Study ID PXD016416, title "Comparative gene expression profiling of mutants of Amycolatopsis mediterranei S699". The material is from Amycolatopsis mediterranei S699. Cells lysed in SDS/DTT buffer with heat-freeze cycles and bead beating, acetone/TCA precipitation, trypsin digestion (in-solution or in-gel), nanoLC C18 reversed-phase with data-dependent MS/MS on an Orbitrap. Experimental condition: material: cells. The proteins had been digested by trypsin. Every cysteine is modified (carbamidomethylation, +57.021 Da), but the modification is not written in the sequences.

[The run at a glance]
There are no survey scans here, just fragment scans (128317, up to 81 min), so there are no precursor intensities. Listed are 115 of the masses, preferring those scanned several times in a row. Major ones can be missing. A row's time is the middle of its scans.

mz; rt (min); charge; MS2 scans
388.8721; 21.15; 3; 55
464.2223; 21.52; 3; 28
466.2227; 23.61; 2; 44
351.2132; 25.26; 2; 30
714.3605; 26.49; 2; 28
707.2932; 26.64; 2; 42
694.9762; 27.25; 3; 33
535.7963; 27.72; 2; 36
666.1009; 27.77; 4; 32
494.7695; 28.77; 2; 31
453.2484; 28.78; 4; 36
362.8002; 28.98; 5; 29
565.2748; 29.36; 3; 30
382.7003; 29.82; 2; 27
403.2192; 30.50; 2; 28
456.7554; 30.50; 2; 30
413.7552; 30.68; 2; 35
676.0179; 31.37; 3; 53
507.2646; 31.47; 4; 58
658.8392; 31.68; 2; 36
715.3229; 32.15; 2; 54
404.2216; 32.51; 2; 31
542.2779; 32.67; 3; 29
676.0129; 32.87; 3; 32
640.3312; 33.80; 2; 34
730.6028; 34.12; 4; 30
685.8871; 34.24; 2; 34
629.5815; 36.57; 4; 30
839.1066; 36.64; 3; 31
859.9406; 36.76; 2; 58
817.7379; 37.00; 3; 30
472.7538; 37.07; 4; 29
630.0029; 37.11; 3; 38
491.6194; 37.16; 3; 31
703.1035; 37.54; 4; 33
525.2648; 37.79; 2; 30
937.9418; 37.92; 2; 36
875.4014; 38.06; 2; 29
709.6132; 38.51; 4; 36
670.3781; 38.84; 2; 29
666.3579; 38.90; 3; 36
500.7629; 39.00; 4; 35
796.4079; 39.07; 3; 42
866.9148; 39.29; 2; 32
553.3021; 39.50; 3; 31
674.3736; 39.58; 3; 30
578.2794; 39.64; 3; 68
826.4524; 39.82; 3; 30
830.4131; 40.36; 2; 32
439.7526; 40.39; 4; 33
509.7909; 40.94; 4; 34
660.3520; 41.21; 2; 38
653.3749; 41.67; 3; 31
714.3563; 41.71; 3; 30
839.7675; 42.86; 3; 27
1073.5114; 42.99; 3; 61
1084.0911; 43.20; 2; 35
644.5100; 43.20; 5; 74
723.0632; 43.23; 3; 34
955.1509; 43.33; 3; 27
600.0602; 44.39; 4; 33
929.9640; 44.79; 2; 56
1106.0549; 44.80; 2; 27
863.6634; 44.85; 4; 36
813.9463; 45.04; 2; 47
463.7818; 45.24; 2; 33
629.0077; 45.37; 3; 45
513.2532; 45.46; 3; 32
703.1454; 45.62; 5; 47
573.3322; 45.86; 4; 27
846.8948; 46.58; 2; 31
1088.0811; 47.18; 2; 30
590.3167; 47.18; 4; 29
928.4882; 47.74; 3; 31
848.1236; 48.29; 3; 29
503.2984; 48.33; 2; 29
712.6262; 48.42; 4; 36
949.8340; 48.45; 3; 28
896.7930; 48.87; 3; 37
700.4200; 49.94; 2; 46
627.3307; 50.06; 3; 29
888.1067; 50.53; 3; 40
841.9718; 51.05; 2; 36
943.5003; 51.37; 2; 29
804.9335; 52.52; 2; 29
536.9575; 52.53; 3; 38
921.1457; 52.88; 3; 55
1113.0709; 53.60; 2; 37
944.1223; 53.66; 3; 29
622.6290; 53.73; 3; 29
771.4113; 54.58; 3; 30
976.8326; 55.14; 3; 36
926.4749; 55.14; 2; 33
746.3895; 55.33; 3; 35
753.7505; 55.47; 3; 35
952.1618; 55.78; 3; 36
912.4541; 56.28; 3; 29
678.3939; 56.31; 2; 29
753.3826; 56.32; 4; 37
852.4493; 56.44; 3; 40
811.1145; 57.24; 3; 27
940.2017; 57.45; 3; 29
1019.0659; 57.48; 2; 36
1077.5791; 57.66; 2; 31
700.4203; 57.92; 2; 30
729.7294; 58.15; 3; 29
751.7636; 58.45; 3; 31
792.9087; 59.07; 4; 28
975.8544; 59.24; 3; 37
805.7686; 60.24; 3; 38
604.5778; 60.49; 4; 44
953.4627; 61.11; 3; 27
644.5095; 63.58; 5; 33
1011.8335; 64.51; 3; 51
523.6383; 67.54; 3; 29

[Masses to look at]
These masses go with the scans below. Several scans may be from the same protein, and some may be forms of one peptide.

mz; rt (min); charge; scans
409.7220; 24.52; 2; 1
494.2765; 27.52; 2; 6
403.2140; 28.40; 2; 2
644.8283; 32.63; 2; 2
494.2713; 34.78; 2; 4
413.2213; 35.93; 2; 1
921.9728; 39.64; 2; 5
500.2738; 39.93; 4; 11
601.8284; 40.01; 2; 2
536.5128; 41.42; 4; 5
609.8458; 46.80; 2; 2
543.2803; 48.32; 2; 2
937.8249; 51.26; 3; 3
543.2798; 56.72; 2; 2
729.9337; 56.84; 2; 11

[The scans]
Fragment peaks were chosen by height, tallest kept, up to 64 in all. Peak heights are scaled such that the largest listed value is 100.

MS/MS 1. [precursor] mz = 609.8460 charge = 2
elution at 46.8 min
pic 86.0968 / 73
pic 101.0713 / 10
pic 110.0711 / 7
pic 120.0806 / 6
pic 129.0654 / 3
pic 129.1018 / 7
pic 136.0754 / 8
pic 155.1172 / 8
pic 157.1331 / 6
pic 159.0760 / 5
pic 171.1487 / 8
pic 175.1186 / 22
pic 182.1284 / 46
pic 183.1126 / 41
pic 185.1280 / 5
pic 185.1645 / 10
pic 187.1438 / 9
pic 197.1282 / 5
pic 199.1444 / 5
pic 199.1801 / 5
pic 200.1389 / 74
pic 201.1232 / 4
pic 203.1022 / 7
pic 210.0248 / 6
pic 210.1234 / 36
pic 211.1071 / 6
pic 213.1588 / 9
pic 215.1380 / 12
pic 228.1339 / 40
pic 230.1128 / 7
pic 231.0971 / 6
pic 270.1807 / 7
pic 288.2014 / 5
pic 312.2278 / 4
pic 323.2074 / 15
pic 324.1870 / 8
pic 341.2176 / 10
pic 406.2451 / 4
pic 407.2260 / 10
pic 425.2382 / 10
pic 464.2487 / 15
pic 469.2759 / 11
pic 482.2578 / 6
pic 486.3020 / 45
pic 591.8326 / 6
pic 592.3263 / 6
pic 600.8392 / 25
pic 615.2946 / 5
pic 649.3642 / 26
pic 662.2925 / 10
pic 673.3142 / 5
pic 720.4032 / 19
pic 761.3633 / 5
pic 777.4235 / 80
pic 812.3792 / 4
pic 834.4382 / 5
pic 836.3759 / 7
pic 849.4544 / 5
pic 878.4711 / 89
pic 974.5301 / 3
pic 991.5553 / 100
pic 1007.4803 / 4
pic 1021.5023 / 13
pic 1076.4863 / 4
Best candidate: QVLTGAYPTLR
Conf.: 99%
From: dTDP-glucose 4,6-dehydratase (RAM_05125, A0A9R0NS09)
Labelled peaks: 86.10 L/I immonium, 101.07 a1, 129.07 int GA, 136.08 Y immonium, 159.08 int TG, 175.12 y1, 185.16 int VL-CO, 187.14 int LT-CO, 197.13 int LT-H2O, 200.14 a2, 210.12 b2-H2O, 211.11 b2-NH3, 213.16 int VL, 215.14 int LT, 228.13 b2, 230.11 int TGA, 288.20 y2, 323.21 b3-H2O, 324.19 b3-NH3, 341.22 b3, 425.24 b4-NH3, 469.28 y4-NH3, 482.26 b5-NH3, 486.30 y4, 600.84 precursor-H2O(2+), 649.36 y5, 720.40 y6, 777.42 y7, 878.47 y8, 974.53 y9-NH3, 991.56 y9

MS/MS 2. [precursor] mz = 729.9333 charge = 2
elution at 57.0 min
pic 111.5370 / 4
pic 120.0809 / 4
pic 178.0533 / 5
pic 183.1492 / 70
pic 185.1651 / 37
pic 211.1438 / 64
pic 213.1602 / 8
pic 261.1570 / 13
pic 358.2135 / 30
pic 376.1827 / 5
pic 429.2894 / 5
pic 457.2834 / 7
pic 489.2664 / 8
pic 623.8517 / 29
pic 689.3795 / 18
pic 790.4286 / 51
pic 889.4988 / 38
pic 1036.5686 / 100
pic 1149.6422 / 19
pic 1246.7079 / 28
Best candidate: VIPLFVTSLLDGGK
Conf.: 99%
From: dTDP-glucose 4,6-dehydratase (RAM_05125, A0A9R0NS09)
Labelled peaks: 120.08 F immonium, 183.15 int IP-CO, 185.17 a2, 211.14 int IP, 213.16 b2, 261.16 y3, 358.21 int PLF, 376.18 y4, 457.28 int PLFV, 489.27 y5, 623.85 y12(2+), 689.38 y7, 790.43 y8, 889.50 y9, 1036.57 y10, 1149.64 y11, 1246.71 y12

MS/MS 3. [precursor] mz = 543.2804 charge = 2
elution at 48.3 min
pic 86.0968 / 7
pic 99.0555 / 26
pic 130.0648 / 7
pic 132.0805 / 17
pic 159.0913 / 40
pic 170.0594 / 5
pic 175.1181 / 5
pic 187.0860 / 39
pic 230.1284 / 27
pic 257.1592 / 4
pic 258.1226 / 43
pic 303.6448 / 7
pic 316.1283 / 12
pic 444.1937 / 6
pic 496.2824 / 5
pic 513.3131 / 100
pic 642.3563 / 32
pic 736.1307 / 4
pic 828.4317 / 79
Best candidate: AWWEPLAGR
Conf.: 99%
From: dTDP-glucose 4,6-dehydratase (RAM_05125, A0A9R0NS09)
Labelled peaks: 86.10 L/I immonium, 159.09 W immonium, 175.12 y1, 230.13 a2, 257.16 y5(2+), 258.12 b2, 316.13 int WE, 496.28 y5-NH3, 513.31 y5, 642.36 y6, 828.43 y7

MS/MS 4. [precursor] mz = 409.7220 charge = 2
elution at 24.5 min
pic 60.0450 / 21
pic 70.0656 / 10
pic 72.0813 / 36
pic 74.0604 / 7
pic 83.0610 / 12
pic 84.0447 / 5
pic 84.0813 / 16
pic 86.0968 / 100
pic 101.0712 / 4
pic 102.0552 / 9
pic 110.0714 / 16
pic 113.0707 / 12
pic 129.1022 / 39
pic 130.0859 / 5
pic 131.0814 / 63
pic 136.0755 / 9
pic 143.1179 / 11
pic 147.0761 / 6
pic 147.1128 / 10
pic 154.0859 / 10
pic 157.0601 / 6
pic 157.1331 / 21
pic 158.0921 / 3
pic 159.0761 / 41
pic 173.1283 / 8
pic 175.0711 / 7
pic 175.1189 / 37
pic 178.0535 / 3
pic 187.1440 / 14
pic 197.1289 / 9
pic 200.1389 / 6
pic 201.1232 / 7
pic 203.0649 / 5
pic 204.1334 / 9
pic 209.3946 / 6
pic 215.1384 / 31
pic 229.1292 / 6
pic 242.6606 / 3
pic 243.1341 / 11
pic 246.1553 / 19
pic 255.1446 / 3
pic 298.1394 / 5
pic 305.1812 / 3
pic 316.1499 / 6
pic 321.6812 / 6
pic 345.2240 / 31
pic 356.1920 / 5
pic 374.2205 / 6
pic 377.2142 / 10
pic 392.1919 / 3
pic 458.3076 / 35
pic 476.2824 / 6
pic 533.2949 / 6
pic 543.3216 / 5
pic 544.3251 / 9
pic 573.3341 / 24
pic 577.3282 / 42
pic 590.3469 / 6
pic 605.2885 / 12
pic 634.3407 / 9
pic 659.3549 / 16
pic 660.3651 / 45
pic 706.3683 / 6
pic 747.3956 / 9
Best candidate: ASSDLVAR
Conf.: 99%
From: dTDP-glucose 4,6-dehydratase (RAM_05125, A0A9R0NS09)
Labelled peaks: 60.05 S immonium, 72.08 V immonium, 86.10 L/I immonium, 131.08 a2, 147.08 int SS-CO, 157.06 int SS-H2O, 158.09 y1-NH3, 159.08 b2, 175.07 int SS, 175.12 y1, 203.06 int SD, 229.13 y2-NH3, 246.16 y2, 298.14 int SDL-H2O, 316.15 int SDL, 321.68 y6-H2O(2+), 345.22 y3, 458.31 y4, 573.33 y5, 660.37 y6, 747.40 y7
Likely also present: LETVTTR, 2+, precursor 410.23. Ions: 243.13 b2, 377.21 y3, 476.28 y4, 577.33 y5, 706.37 y6

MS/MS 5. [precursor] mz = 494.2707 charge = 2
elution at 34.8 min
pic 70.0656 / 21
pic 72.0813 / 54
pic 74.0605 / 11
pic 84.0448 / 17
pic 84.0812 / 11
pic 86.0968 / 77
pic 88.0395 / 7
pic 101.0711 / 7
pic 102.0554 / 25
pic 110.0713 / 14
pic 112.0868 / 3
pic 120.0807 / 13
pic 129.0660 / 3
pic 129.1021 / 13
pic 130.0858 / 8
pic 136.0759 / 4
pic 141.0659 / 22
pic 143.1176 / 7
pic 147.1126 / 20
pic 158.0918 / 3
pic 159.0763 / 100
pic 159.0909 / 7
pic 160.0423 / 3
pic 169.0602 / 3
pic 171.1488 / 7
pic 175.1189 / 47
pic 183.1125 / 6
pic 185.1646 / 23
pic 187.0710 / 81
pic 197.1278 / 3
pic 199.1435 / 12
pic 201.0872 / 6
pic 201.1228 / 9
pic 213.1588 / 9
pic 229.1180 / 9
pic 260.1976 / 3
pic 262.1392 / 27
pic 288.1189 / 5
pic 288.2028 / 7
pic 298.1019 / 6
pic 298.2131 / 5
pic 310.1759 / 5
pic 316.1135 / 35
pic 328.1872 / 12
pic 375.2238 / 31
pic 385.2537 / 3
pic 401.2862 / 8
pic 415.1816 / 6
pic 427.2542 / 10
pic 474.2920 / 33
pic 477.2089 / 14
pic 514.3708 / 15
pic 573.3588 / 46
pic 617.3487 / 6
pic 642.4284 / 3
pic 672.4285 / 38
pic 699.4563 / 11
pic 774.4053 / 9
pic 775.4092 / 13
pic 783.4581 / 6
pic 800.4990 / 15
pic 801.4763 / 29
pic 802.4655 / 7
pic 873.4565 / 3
Best candidate: DAEVVVLDK
Conf.: 99%
From: dTDP-glucose 4,6-dehydratase (RAM_05125, A0A9R0NS09)
Labelled peaks: 72.08 V immonium, 84.04 E-H2O immonium, 84.08 K-NH3 immonium, 86.10 L/I immonium, 88.04 a1, 102.06 E immonium, 129.10 y1-H2O, 130.09 y1-NH3, 147.11 y1, 159.08 a2, 169.06 b2-H2O, 171.15 int VV-CO, 185.16 int VL-CO, 187.07 b2, 199.14 int VV, 201.09 int AE, 201.12 int EV-CO, 213.16 int VL, 229.12 int EV, 262.14 y2, 288.12 a3, 298.10 b3-H2O, 298.21 int VVV, 310.18 int EVV-H2O, 316.11 b3, 328.19 int EVV, 375.22 y3, 415.18 b4, 427.25 int EVVV, 474.29 y4, 573.36 y5, 672.43 y6, 783.46 y7-H2O, 801.48 y7

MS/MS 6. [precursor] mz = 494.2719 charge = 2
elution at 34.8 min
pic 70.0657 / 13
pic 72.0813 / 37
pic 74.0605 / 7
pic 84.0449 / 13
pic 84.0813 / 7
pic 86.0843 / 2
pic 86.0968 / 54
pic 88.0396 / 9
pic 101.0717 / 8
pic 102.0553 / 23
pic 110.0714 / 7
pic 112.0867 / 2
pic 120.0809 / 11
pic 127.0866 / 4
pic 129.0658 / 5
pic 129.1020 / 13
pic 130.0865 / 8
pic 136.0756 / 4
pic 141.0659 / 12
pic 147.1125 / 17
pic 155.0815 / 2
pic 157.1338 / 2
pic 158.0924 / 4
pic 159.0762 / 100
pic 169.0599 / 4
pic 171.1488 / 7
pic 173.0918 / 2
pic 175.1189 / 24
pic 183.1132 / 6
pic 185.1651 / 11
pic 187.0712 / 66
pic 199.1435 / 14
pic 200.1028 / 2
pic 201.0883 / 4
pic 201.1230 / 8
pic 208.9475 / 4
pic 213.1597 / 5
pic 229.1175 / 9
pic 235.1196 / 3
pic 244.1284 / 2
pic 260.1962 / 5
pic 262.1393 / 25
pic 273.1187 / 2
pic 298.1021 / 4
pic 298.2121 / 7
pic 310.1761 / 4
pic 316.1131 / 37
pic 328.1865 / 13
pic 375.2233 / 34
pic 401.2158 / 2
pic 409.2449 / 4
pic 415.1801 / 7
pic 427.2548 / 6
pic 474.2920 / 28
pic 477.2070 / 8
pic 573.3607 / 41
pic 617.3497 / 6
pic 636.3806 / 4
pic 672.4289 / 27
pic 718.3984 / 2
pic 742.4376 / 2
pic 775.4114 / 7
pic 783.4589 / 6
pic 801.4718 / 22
The same precursor as scan 5 and at about the same time. The peaks in common include scan 5's b4, y1, y2, y3, y4, y5, y6 and y7.
Best candidate: DAEVVVLDK
Conf.: 99%
From: dTDP-glucose 4,6-dehydratase (RAM_05125, A0A9R0NS09)
Labelled peaks: 72.08 V immonium, 84.04 E-H2O immonium, 84.08 K-NH3 immonium, 86.10 L/I immonium, 88.04 a1, 102.06 E immonium, 129.10 y1-H2O, 130.09 y1-NH3, 147.11 y1, 159.08 a2, 169.06 b2-H2O, 171.15 int VV-CO, 173.09 int AE-CO, 185.17 int VL-CO, 187.07 b2, 199.14 int VV, 201.09 int AE, 201.12 int EV-CO, 213.16 int VL, 229.12 int EV, 244.13 y2-H2O, 262.14 y2, 298.10 b3-H2O, 298.21 int VVV, 310.18 int EVV-H2O, 316.11 b3, 328.19 int EVV, 375.22 y3, 415.18 b4, 427.25 int EVVV, 474.29 y4, 573.36 y5, 672.43 y6, 783.46 y7-H2O, 801.47 y7

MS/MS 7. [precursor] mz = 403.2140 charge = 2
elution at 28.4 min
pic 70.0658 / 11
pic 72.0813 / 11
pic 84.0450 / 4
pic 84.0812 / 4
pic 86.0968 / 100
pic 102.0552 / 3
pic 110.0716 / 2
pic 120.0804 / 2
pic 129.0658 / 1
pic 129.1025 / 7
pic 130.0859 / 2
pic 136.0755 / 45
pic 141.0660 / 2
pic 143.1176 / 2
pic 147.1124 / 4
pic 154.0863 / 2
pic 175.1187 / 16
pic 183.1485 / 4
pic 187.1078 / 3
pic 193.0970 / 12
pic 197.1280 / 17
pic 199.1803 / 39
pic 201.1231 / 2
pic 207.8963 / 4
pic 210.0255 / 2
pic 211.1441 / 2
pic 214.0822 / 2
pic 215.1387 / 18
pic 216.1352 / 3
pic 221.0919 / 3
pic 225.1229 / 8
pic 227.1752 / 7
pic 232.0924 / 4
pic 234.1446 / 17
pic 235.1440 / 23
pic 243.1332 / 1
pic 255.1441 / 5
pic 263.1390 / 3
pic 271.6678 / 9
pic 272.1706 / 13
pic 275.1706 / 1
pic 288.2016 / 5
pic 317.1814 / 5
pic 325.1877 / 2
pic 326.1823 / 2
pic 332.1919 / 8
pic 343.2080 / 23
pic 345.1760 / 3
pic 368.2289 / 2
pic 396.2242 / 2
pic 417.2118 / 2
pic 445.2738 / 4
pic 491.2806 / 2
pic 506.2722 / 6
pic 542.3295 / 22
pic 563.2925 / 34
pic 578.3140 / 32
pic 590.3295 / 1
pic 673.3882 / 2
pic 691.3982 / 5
Best candidate: ELGYAPR
Conf.: 99%
From: dTDP-glucose 4,6-dehydratase (RAM_05125, A0A9R0NS09)
Labelled peaks: 70.07 P immonium, 84.05 E-H2O immonium, 86.10 L/I immonium, 102.06 a1, 136.08 Y immonium, 175.12 y1, 193.10 int GY-CO, 215.14 a2, 221.09 int GY, 225.12 b2-H2O, 243.13 b2, 255.14 y2-NH3, 272.17 y2, 326.18 y3-NH3, 343.21 y3, 506.27 y4, 563.29 y5

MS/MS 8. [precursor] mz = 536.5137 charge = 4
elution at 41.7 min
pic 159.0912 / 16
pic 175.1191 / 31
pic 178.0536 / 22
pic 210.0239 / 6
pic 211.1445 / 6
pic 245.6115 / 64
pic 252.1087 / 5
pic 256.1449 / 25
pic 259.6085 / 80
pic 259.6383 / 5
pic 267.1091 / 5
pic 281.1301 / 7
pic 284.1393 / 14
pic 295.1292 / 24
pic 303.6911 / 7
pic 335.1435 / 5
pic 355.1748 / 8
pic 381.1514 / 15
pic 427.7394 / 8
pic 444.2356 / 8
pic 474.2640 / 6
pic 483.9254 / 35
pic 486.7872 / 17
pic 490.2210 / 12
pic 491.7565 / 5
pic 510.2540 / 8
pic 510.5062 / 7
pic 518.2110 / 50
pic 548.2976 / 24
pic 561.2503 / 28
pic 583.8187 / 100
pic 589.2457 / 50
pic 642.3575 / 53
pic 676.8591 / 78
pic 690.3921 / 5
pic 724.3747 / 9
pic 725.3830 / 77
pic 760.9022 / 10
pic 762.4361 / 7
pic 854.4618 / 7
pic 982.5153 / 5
Best candidate: no confident match

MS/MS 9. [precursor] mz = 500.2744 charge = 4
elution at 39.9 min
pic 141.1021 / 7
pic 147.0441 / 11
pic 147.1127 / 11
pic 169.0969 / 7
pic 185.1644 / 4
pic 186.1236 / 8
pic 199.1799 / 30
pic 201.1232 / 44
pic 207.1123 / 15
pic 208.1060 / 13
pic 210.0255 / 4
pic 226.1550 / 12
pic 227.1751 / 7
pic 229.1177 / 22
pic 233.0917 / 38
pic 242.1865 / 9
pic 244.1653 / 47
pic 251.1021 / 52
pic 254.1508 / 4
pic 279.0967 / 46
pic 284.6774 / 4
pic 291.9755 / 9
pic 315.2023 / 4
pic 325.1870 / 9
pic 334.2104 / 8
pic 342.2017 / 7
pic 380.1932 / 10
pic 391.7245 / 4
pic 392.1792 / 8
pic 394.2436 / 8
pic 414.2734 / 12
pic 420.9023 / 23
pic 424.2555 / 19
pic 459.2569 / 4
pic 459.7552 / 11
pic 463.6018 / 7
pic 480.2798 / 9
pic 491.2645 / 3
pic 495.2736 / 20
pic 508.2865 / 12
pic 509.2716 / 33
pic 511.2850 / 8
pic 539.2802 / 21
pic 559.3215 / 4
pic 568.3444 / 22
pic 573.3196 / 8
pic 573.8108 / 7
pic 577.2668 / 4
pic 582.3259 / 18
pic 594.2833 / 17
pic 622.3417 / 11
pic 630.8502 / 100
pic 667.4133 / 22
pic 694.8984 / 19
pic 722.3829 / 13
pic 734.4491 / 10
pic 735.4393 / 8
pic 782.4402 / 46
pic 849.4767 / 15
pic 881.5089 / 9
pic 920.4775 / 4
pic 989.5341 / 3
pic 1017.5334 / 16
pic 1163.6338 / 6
Best candidate: not identified

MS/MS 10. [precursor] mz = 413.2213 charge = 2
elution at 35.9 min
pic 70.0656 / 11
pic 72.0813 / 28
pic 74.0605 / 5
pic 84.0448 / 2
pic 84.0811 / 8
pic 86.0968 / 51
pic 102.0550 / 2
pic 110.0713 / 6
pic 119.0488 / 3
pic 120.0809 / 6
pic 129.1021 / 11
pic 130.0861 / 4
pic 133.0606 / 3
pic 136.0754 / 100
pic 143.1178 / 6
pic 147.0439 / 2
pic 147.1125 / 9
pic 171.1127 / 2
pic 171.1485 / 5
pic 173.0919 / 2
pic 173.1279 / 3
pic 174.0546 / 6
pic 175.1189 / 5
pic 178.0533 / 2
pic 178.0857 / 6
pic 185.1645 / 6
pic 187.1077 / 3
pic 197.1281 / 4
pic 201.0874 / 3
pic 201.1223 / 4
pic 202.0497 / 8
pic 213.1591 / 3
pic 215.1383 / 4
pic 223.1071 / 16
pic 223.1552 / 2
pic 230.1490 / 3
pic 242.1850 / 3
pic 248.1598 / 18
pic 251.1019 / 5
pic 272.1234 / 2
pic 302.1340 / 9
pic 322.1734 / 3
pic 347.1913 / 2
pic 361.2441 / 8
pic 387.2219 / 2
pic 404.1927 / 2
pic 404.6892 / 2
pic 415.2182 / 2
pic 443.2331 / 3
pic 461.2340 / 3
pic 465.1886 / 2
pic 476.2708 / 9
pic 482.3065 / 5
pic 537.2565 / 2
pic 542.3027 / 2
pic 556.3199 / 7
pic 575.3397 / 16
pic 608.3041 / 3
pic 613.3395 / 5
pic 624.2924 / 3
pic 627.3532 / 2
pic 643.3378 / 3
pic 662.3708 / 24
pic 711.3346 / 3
Best candidate: YSVDITK
Conf.: 99%
From: dTDP-glucose 4,6-dehydratase (RAM_05125, A0A9R0NS09)
Labelled peaks: 72.08 V immonium, 74.06 T immonium, 84.08 K-NH3 immonium, 86.10 L/I immonium, 129.10 y1-H2O, 130.09 y1-NH3, 136.08 Y immonium, 147.11 y1, 187.11 int SV, 197.13 int IT-H2O, 215.14 int IT, 223.11 a2, 230.15 y2-H2O, 248.16 y2, 251.10 b2, 302.13 int SVD, 322.17 a3, 361.24 y3, 415.22 int SVDI, 476.27 y4, 575.34 y5, 662.37 y6

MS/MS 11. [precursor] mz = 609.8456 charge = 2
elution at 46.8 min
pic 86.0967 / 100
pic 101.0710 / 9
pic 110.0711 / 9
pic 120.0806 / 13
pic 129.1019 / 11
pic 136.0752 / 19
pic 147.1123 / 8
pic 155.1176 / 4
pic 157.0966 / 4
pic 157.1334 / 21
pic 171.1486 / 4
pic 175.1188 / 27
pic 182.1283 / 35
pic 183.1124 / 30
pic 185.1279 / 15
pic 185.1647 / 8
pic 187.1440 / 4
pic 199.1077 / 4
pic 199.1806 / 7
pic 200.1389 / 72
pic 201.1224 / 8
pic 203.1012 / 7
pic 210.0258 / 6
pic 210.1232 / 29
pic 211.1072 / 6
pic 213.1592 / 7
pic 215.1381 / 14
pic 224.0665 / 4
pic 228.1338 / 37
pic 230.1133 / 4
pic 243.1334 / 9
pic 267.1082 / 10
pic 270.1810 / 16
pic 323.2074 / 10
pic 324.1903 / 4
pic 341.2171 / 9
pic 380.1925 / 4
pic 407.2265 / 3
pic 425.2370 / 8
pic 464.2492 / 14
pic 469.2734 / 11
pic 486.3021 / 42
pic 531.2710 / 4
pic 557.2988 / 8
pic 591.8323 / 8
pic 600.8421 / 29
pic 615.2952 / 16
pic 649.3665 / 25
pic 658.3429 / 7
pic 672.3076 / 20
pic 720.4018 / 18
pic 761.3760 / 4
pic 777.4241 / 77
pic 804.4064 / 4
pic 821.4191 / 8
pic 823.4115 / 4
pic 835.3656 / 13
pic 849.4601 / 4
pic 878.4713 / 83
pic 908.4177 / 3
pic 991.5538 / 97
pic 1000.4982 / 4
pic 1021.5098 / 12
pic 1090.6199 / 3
The same precursor as scan 1 and at about the same time. Shared peaks include that scan's b3, y1, y4, y5, y6, y7, y8 and y9.
Best candidate: QVLTGAYPTLR
Conf.: 99%
From: dTDP-glucose 4,6-dehydratase (RAM_05125, A0A9R0NS09)
Labelled peaks: 86.10 L/I immonium, 101.07 a1, 136.08 Y immonium, 175.12 y1, 185.16 int VL-CO, 187.14 int LT-CO, 199.11 int PT, 200.14 a2, 210.12 b2-H2O, 211.11 b2-NH3, 213.16 int VL, 215.14 int LT, 228.13 b2, 230.11 int TGA, 323.21 b3-H2O, 324.19 b3-NH3, 341.22 b3, 425.24 b4-NH3, 469.27 y4-NH3, 486.30 y4, 600.84 precursor-H2O(2+), 649.37 y5, 720.40 y6, 777.42 y7, 878.47 y8, 991.55 y9, 1090.62 y10

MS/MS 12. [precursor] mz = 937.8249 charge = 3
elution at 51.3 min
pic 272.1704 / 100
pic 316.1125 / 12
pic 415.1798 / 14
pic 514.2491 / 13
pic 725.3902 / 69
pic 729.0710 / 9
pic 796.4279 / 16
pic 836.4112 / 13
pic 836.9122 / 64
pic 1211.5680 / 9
Best candidate: DAEVVVLDKLTYAGNEANLAPVAADPR
Conf.: 60%
Alternatives: something else [40%]
From: dTDP-glucose 4,6-dehydratase (RAM_05125, A0A9R0NS09), if the peptide is right
Labelled peaks: 272.17 y2, 316.11 b3, 415.18 b4, 514.25 b5, 725.39 y7, 796.43 y8

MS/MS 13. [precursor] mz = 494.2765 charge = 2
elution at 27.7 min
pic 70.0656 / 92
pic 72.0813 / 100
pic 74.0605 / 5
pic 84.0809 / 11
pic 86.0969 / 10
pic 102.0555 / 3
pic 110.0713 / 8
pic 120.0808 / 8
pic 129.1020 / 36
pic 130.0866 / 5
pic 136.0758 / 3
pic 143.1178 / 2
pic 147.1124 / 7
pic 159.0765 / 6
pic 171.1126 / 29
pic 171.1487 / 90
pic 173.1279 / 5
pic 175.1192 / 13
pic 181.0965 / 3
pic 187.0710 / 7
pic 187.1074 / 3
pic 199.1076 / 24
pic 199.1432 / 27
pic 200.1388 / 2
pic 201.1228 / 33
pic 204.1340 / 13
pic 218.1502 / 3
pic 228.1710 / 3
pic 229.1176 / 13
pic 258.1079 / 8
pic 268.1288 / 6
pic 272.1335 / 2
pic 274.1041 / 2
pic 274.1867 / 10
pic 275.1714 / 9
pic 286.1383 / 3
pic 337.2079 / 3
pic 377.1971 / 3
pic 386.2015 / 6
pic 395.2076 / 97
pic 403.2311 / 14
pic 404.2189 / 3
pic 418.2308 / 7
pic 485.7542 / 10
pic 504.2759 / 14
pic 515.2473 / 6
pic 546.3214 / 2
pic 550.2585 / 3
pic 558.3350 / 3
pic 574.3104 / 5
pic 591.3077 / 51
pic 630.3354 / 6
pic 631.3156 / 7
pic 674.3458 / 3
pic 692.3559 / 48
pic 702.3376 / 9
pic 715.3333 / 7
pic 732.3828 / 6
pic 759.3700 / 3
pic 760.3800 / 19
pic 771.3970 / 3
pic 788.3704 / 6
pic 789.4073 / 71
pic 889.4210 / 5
Best candidate: VVDGIGSAAAK
Conf.: 90%
From: Lipoprotein (RAM_16515, A0A9R0NWA5)
Labelled peaks: 72.08 V immonium, 84.08 K-NH3 immonium, 86.10 L/I immonium, 129.10 y1-H2O, 130.09 y1-NH3, 143.12 int GI-CO, 147.11 y1, 159.08 int SA, 171.11 int GI, 171.15 a2, 199.14 b2, 200.14 y2-H2O, 201.12 y2-NH3, 218.15 y2, 286.14 int DGI, 386.20 y9-H2O(2+), 395.21 y9(2+), 504.28 y6, 771.40 y9-H2O, 789.41 y9

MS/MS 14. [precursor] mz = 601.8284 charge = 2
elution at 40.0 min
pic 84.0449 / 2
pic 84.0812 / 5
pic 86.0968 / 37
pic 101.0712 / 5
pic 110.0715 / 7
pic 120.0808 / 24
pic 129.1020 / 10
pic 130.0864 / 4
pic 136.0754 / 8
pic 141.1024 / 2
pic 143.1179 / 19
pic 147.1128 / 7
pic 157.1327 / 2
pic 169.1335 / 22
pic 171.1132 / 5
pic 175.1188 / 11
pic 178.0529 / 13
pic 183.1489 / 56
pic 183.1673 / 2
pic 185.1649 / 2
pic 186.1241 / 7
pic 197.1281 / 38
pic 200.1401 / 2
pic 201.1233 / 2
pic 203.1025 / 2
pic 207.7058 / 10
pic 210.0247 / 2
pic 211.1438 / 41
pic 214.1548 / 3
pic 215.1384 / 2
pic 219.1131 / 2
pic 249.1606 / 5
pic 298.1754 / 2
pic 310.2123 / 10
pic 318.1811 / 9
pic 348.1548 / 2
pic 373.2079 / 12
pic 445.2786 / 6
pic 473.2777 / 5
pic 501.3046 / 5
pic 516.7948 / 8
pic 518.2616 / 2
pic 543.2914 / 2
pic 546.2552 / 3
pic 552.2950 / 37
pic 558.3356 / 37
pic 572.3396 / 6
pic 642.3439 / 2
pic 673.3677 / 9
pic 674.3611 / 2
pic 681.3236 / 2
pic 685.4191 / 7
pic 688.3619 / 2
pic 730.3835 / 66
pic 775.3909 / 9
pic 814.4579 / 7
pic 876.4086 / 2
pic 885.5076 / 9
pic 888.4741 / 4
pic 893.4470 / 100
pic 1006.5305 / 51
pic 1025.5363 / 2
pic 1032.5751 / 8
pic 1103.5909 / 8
Best candidate: VPLYGDGLNVR
Conf.: 99%
From: dTDP-glucose 4,6-dehydratase (RAM_05125, A0A9R0NS09)
Labelled peaks: 86.10 L/I immonium, 136.08 Y immonium, 143.12 int GL-CO, 169.13 a2, 171.11 int GL, 175.12 y1, 183.15 int PL-CO, 197.13 b2, 211.14 int PL, 310.21 b3, 445.28 a4, 473.28 b4, 543.29 y10-H2O(2+), 546.26 int PLYGD, 552.30 y10(2+), 558.34 y5, 673.37 y6, 730.38 y7, 893.45 y8, 1006.53 y9, 1103.59 y10

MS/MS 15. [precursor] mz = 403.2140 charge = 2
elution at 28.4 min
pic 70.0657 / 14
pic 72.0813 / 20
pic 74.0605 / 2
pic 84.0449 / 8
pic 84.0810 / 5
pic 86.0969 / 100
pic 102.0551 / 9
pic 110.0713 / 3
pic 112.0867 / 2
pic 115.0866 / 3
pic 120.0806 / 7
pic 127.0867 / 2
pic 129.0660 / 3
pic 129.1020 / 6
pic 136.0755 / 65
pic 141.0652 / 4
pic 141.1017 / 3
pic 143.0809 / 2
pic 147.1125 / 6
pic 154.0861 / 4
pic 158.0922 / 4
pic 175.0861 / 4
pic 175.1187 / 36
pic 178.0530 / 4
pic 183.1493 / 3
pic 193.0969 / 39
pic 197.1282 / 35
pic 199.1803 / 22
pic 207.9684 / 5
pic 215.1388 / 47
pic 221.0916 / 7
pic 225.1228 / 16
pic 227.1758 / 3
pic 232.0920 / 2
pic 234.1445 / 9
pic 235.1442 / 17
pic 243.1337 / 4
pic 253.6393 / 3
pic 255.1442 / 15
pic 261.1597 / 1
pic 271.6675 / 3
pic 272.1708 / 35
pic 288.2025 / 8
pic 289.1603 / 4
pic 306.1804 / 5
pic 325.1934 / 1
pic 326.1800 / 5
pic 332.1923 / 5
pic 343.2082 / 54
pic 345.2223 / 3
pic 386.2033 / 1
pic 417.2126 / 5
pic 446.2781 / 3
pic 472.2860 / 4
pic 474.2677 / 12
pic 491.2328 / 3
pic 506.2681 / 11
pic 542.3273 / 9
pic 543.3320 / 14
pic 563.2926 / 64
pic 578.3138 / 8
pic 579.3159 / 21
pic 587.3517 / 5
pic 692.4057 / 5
The same precursor as scan 7 and at about the same time. The peaks in common include scan 7's b2, y1, y2, y3, y4 and y5.
Best candidate: ELGYAPR
Conf.: 98%
From: dTDP-glucose 4,6-dehydratase (RAM_05125, A0A9R0NS09)
Labelled peaks: 70.07 P immonium, 84.04 E-H2O immonium, 86.10 L/I immonium, 102.06 a1, 112.09 R-NH3 immonium, 136.08 Y immonium, 158.09 y1-NH3, 175.12 y1, 193.10 int GY-CO, 215.14 a2, 221.09 int GY, 225.12 b2-H2O, 243.13 b2, 253.64 y4(2+), 255.14 y2-NH3, 272.17 y2, 326.18 y3-NH3, 343.21 y3, 506.27 y4, 563.29 y5

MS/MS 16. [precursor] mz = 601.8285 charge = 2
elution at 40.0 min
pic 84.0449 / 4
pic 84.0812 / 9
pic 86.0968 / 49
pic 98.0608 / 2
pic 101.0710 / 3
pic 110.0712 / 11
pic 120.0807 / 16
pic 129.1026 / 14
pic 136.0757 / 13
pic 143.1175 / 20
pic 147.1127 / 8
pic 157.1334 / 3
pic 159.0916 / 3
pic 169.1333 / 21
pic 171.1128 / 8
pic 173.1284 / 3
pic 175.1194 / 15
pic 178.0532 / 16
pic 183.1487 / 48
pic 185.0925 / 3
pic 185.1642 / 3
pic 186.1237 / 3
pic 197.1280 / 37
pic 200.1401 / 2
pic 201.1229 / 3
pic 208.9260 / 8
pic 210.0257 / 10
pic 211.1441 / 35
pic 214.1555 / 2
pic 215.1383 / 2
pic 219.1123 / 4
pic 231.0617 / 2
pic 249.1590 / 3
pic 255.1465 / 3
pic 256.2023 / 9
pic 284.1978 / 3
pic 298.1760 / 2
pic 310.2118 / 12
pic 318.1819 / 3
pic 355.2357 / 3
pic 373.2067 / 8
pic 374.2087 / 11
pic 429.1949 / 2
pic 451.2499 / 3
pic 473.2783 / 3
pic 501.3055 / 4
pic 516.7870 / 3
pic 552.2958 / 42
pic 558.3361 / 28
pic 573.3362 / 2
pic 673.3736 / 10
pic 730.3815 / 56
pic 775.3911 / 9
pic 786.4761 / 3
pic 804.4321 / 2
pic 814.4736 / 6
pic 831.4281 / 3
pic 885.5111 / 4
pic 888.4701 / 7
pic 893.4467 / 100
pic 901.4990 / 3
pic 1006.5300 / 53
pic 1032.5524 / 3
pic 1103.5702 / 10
Same precursor as scan 14 and at about the same time. The peaks in common include scan 14's b4, y1, y5, y7, y8, y9, y10 and y10(2+).
Best candidate: VPLYGDGLNVR
Conf.: 99%
From: dTDP-glucose 4,6-dehydratase (RAM_05125, A0A9R0NS09)
Labelled peaks: 86.10 L/I immonium, 136.08 Y immonium, 143.12 int GL-CO, 169.13 a2, 171.11 int GL, 175.12 y1, 183.15 int PL-CO, 197.13 b2, 211.14 int PL, 310.21 b3, 374.21 int PLY, 473.28 b4, 552.30 y10(2+), 558.34 y5, 730.38 y7, 893.45 y8, 1006.53 y9, 1103.57 y10

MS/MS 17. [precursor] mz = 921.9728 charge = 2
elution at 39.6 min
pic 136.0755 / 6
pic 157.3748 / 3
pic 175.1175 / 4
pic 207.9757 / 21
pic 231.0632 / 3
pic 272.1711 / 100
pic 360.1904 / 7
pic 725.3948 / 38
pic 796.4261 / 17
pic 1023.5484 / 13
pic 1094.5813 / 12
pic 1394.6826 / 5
Best candidate: LTYAGNEANLAPVAADPR
Conf.: 90%
From: dTDP-glucose 4,6-dehydratase (RAM_05125, A0A9R0NS09)
Labelled peaks: 136.08 Y immonium, 175.12 y1, 272.17 y2, 360.19 b3-H2O, 725.39 y7, 796.43 y8, 1023.55 y10, 1094.58 y11, 1394.68 y14

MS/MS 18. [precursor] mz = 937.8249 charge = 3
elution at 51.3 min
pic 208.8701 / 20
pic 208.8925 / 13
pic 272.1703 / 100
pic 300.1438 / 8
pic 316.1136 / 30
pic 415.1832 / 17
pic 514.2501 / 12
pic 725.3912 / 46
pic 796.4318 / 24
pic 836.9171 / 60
Against scan 17, the neutral mass is about 968.52 Da heavier. Recurring here: that scan's y2, y7 and y8.
Best candidate: DAEVVVLDKLTYAGNEANLAPVAADPR
Conf.: 60%
Alternatives: something else [40%]
From: dTDP-glucose 4,6-dehydratase (RAM_05125, A0A9R0NS09), if the peptide is right
Labelled peaks: 272.17 y2, 316.11 b3, 415.18 b4, 514.25 b5, 725.39 y7, 796.43 y8

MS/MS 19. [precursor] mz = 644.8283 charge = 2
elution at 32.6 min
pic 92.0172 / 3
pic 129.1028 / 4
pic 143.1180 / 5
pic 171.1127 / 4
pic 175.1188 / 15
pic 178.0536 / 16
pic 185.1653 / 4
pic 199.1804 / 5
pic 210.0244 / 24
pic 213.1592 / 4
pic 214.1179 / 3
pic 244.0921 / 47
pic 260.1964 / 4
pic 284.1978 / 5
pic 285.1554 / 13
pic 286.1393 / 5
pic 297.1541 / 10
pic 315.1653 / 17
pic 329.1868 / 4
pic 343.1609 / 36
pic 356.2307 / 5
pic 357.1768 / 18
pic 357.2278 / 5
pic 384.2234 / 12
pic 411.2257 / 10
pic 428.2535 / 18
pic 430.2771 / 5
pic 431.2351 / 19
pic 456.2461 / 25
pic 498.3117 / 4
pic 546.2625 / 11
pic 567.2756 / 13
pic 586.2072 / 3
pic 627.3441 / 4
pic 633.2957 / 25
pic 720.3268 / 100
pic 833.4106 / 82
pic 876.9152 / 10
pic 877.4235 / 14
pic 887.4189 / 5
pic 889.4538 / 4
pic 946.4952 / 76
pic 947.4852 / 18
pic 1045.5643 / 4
Best candidate: GDAVLISSDAANR
Conf.: 99%
From: Cytochrome P450 (RAM_36020, A0A9R0P3P4)
Labelled peaks: 143.12 int AV-CO, 171.11 int AV, 175.12 y1, 185.17 int VL-CO, 213.16 int VL, 244.09 b3, 284.20 int AVL, 286.14 int DAV, 315.17 a4, 343.16 b4, 428.25 a5, 431.24 y4, 456.25 b5, 546.26 y5, 633.30 y6, 720.33 y7, 833.41 y8, 946.50 y9, 1045.56 y10

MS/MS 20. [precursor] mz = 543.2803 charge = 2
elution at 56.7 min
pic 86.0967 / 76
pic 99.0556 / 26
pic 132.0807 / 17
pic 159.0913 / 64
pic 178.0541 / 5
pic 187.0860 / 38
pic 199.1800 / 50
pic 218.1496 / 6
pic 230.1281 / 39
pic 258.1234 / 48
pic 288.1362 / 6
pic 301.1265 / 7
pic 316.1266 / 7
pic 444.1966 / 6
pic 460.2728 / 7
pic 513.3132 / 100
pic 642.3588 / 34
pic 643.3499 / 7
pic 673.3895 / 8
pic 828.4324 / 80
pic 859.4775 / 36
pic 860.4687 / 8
The same precursor as scan 3, but 8 min later. The peaks in common include that scan's b2, y5, y6 and y7.
Best candidate: AWWEPLAGR
Conf.: 90%
From: dTDP-glucose 4,6-dehydratase (RAM_05125, A0A9R0NS09)
Labelled peaks: 86.10 L/I immonium, 159.09 W immonium, 230.13 a2, 258.12 b2, 288.14 int WE-CO, 316.13 int WE, 444.20 b3, 513.31 y5, 642.36 y6, 828.43 y7

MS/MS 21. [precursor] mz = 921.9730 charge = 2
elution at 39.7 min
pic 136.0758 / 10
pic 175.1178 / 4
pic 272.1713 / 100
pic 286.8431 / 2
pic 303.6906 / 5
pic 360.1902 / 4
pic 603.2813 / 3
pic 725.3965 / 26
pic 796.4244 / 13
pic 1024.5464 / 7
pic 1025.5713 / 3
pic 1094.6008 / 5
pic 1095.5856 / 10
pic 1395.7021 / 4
Same precursor as scan 17 and at about the same time. Recurring here: scan 17's y1, y2, y7, y8 and y11.
Best candidate: LTYAGNEANLAPVAADPR
Conf.: 90%
From: dTDP-glucose 4,6-dehydratase (RAM_05125, A0A9R0NS09)
Labelled peaks: 136.08 Y immonium, 175.12 y1, 272.17 y2, 360.19 b3-H2O, 603.28 b6-NH3, 725.40 y7, 796.42 y8, 1094.60 y11

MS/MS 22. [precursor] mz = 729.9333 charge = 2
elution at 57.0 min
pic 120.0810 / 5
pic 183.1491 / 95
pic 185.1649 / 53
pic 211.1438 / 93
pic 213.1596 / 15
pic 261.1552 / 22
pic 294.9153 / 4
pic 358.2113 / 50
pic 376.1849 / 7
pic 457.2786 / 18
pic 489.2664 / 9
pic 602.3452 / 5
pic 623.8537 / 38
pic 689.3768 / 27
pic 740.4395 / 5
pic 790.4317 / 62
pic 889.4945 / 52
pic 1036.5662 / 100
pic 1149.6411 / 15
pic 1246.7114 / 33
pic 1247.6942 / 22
The same precursor as scan 2 and at about the same time. The peaks in common include that scan's y5, y7, y8, y9, y10, y11, y12 and y12(2+).
Best candidate: VIPLFVTSLLDGGK
Conf.: 99%
From: dTDP-glucose 4,6-dehydratase (RAM_05125, A0A9R0NS09)
Labelled peaks: 120.08 F immonium, 183.15 int IP-CO, 185.16 a2, 211.14 int IP, 213.16 b2, 261.16 y3, 358.21 int PLF, 376.18 y4, 457.28 int PLFV, 489.27 y5, 602.35 y6, 623.85 y12(2+), 689.38 y7, 790.43 y8, 889.49 y9, 1036.57 y10, 1149.64 y11, 1246.71 y12

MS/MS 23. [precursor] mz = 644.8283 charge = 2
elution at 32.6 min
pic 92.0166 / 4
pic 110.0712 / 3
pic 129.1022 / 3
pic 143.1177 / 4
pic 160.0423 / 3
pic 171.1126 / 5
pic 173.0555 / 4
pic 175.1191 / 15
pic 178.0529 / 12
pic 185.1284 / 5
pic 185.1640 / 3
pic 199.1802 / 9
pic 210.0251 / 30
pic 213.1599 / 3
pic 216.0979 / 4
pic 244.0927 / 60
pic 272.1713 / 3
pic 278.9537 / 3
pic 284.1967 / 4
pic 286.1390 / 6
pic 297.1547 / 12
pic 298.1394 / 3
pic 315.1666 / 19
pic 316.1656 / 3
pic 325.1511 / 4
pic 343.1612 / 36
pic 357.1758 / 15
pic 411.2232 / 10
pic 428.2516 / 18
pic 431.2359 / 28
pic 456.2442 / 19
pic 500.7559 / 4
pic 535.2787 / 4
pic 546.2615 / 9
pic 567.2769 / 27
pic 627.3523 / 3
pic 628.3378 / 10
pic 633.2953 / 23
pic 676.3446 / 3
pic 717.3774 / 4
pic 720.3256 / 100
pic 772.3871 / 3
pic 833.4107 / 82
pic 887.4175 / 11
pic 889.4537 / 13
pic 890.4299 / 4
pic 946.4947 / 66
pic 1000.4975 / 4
The same precursor as scan 19 and at about the same time. The peaks in common include scan 19's b5, y1, y4, y5, y6, y7, y8 and y9.
Best candidate: GDAVLISSDAANR
Conf.: 99%
From: Cytochrome P450 (RAM_36020, A0A9R0P3P4)
Labelled peaks: 143.12 int AV-CO, 171.11 int AV, 173.06 b2, 175.12 y1, 185.16 int VL-CO, 213.16 int VL, 216.10 a3, 244.09 b3, 284.20 int AVL, 286.14 int DAV, 315.17 a4, 325.15 b4-H2O, 343.16 b4, 428.25 a5, 431.24 y4, 456.24 b5, 546.26 y5, 633.30 y6, 720.33 y7, 833.41 y8, 946.49 y9, 1000.50 b11

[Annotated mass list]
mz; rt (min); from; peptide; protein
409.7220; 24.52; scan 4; ASSDLVAR; dTDP-glucose 4,6-dehydratase (A0A9R0NS09)
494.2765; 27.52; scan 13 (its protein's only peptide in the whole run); VVDGIGSAAAK; Lipoprotein (A0A9R0NWA5) (rests on one peptide)
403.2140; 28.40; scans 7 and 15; ELGYAPR; dTDP-glucose 4,6-dehydratase (A0A9R0NS09)
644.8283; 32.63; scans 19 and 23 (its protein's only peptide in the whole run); GDAVLISSDAANR; Cytochrome P450 (A0A9R0P3P4) (rests on one peptide)
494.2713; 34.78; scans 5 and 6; DAEVVVLDK; dTDP-glucose 4,6-dehydratase (A0A9R0NS09)
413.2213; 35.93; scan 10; YSVDITK; dTDP-glucose 4,6-dehydratase (A0A9R0NS09)
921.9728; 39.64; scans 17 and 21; LTYAGNEANLAPVAADPR; dTDP-glucose 4,6-dehydratase (A0A9R0NS09)
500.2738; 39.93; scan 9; unlabelled; -
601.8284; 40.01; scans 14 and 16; VPLYGDGLNVR; dTDP-glucose 4,6-dehydratase (A0A9R0NS09)
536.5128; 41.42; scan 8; unlabelled; -
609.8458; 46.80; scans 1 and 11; QVLTGAYPTLR; dTDP-glucose 4,6-dehydratase (A0A9R0NS09)
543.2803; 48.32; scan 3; AWWEPLAGR; dTDP-glucose 4,6-dehydratase (A0A9R0NS09)
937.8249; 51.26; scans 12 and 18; DAEVVVLDKLTYAGNEANLAPVAADPR (uncertain); dTDP-glucose 4,6-dehydratase (A0A9R0NS09), if the peptide is right
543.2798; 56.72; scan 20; AWWEPLAGR; dTDP-glucose 4,6-dehydratase (A0A9R0NS09)
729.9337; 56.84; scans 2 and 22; VIPLFVTSLLDGGK; dTDP-glucose 4,6-dehydratase (A0A9R0NS09)

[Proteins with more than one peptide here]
- Scans 1, 2, 3, 4, 5, 6, 7, 10, 11, 14, 15, 16, 17, 20, 21 and 22: 9 peptides of dTDP-glucose 4,6-dehydratase (RAM_05125, A0A9R0NS09). These scans cover residues 19-56, 156-163, 191-215, 281-287, 291-297 and 316-324 of its 329 residues. Scans 12 and 18 may belong here too.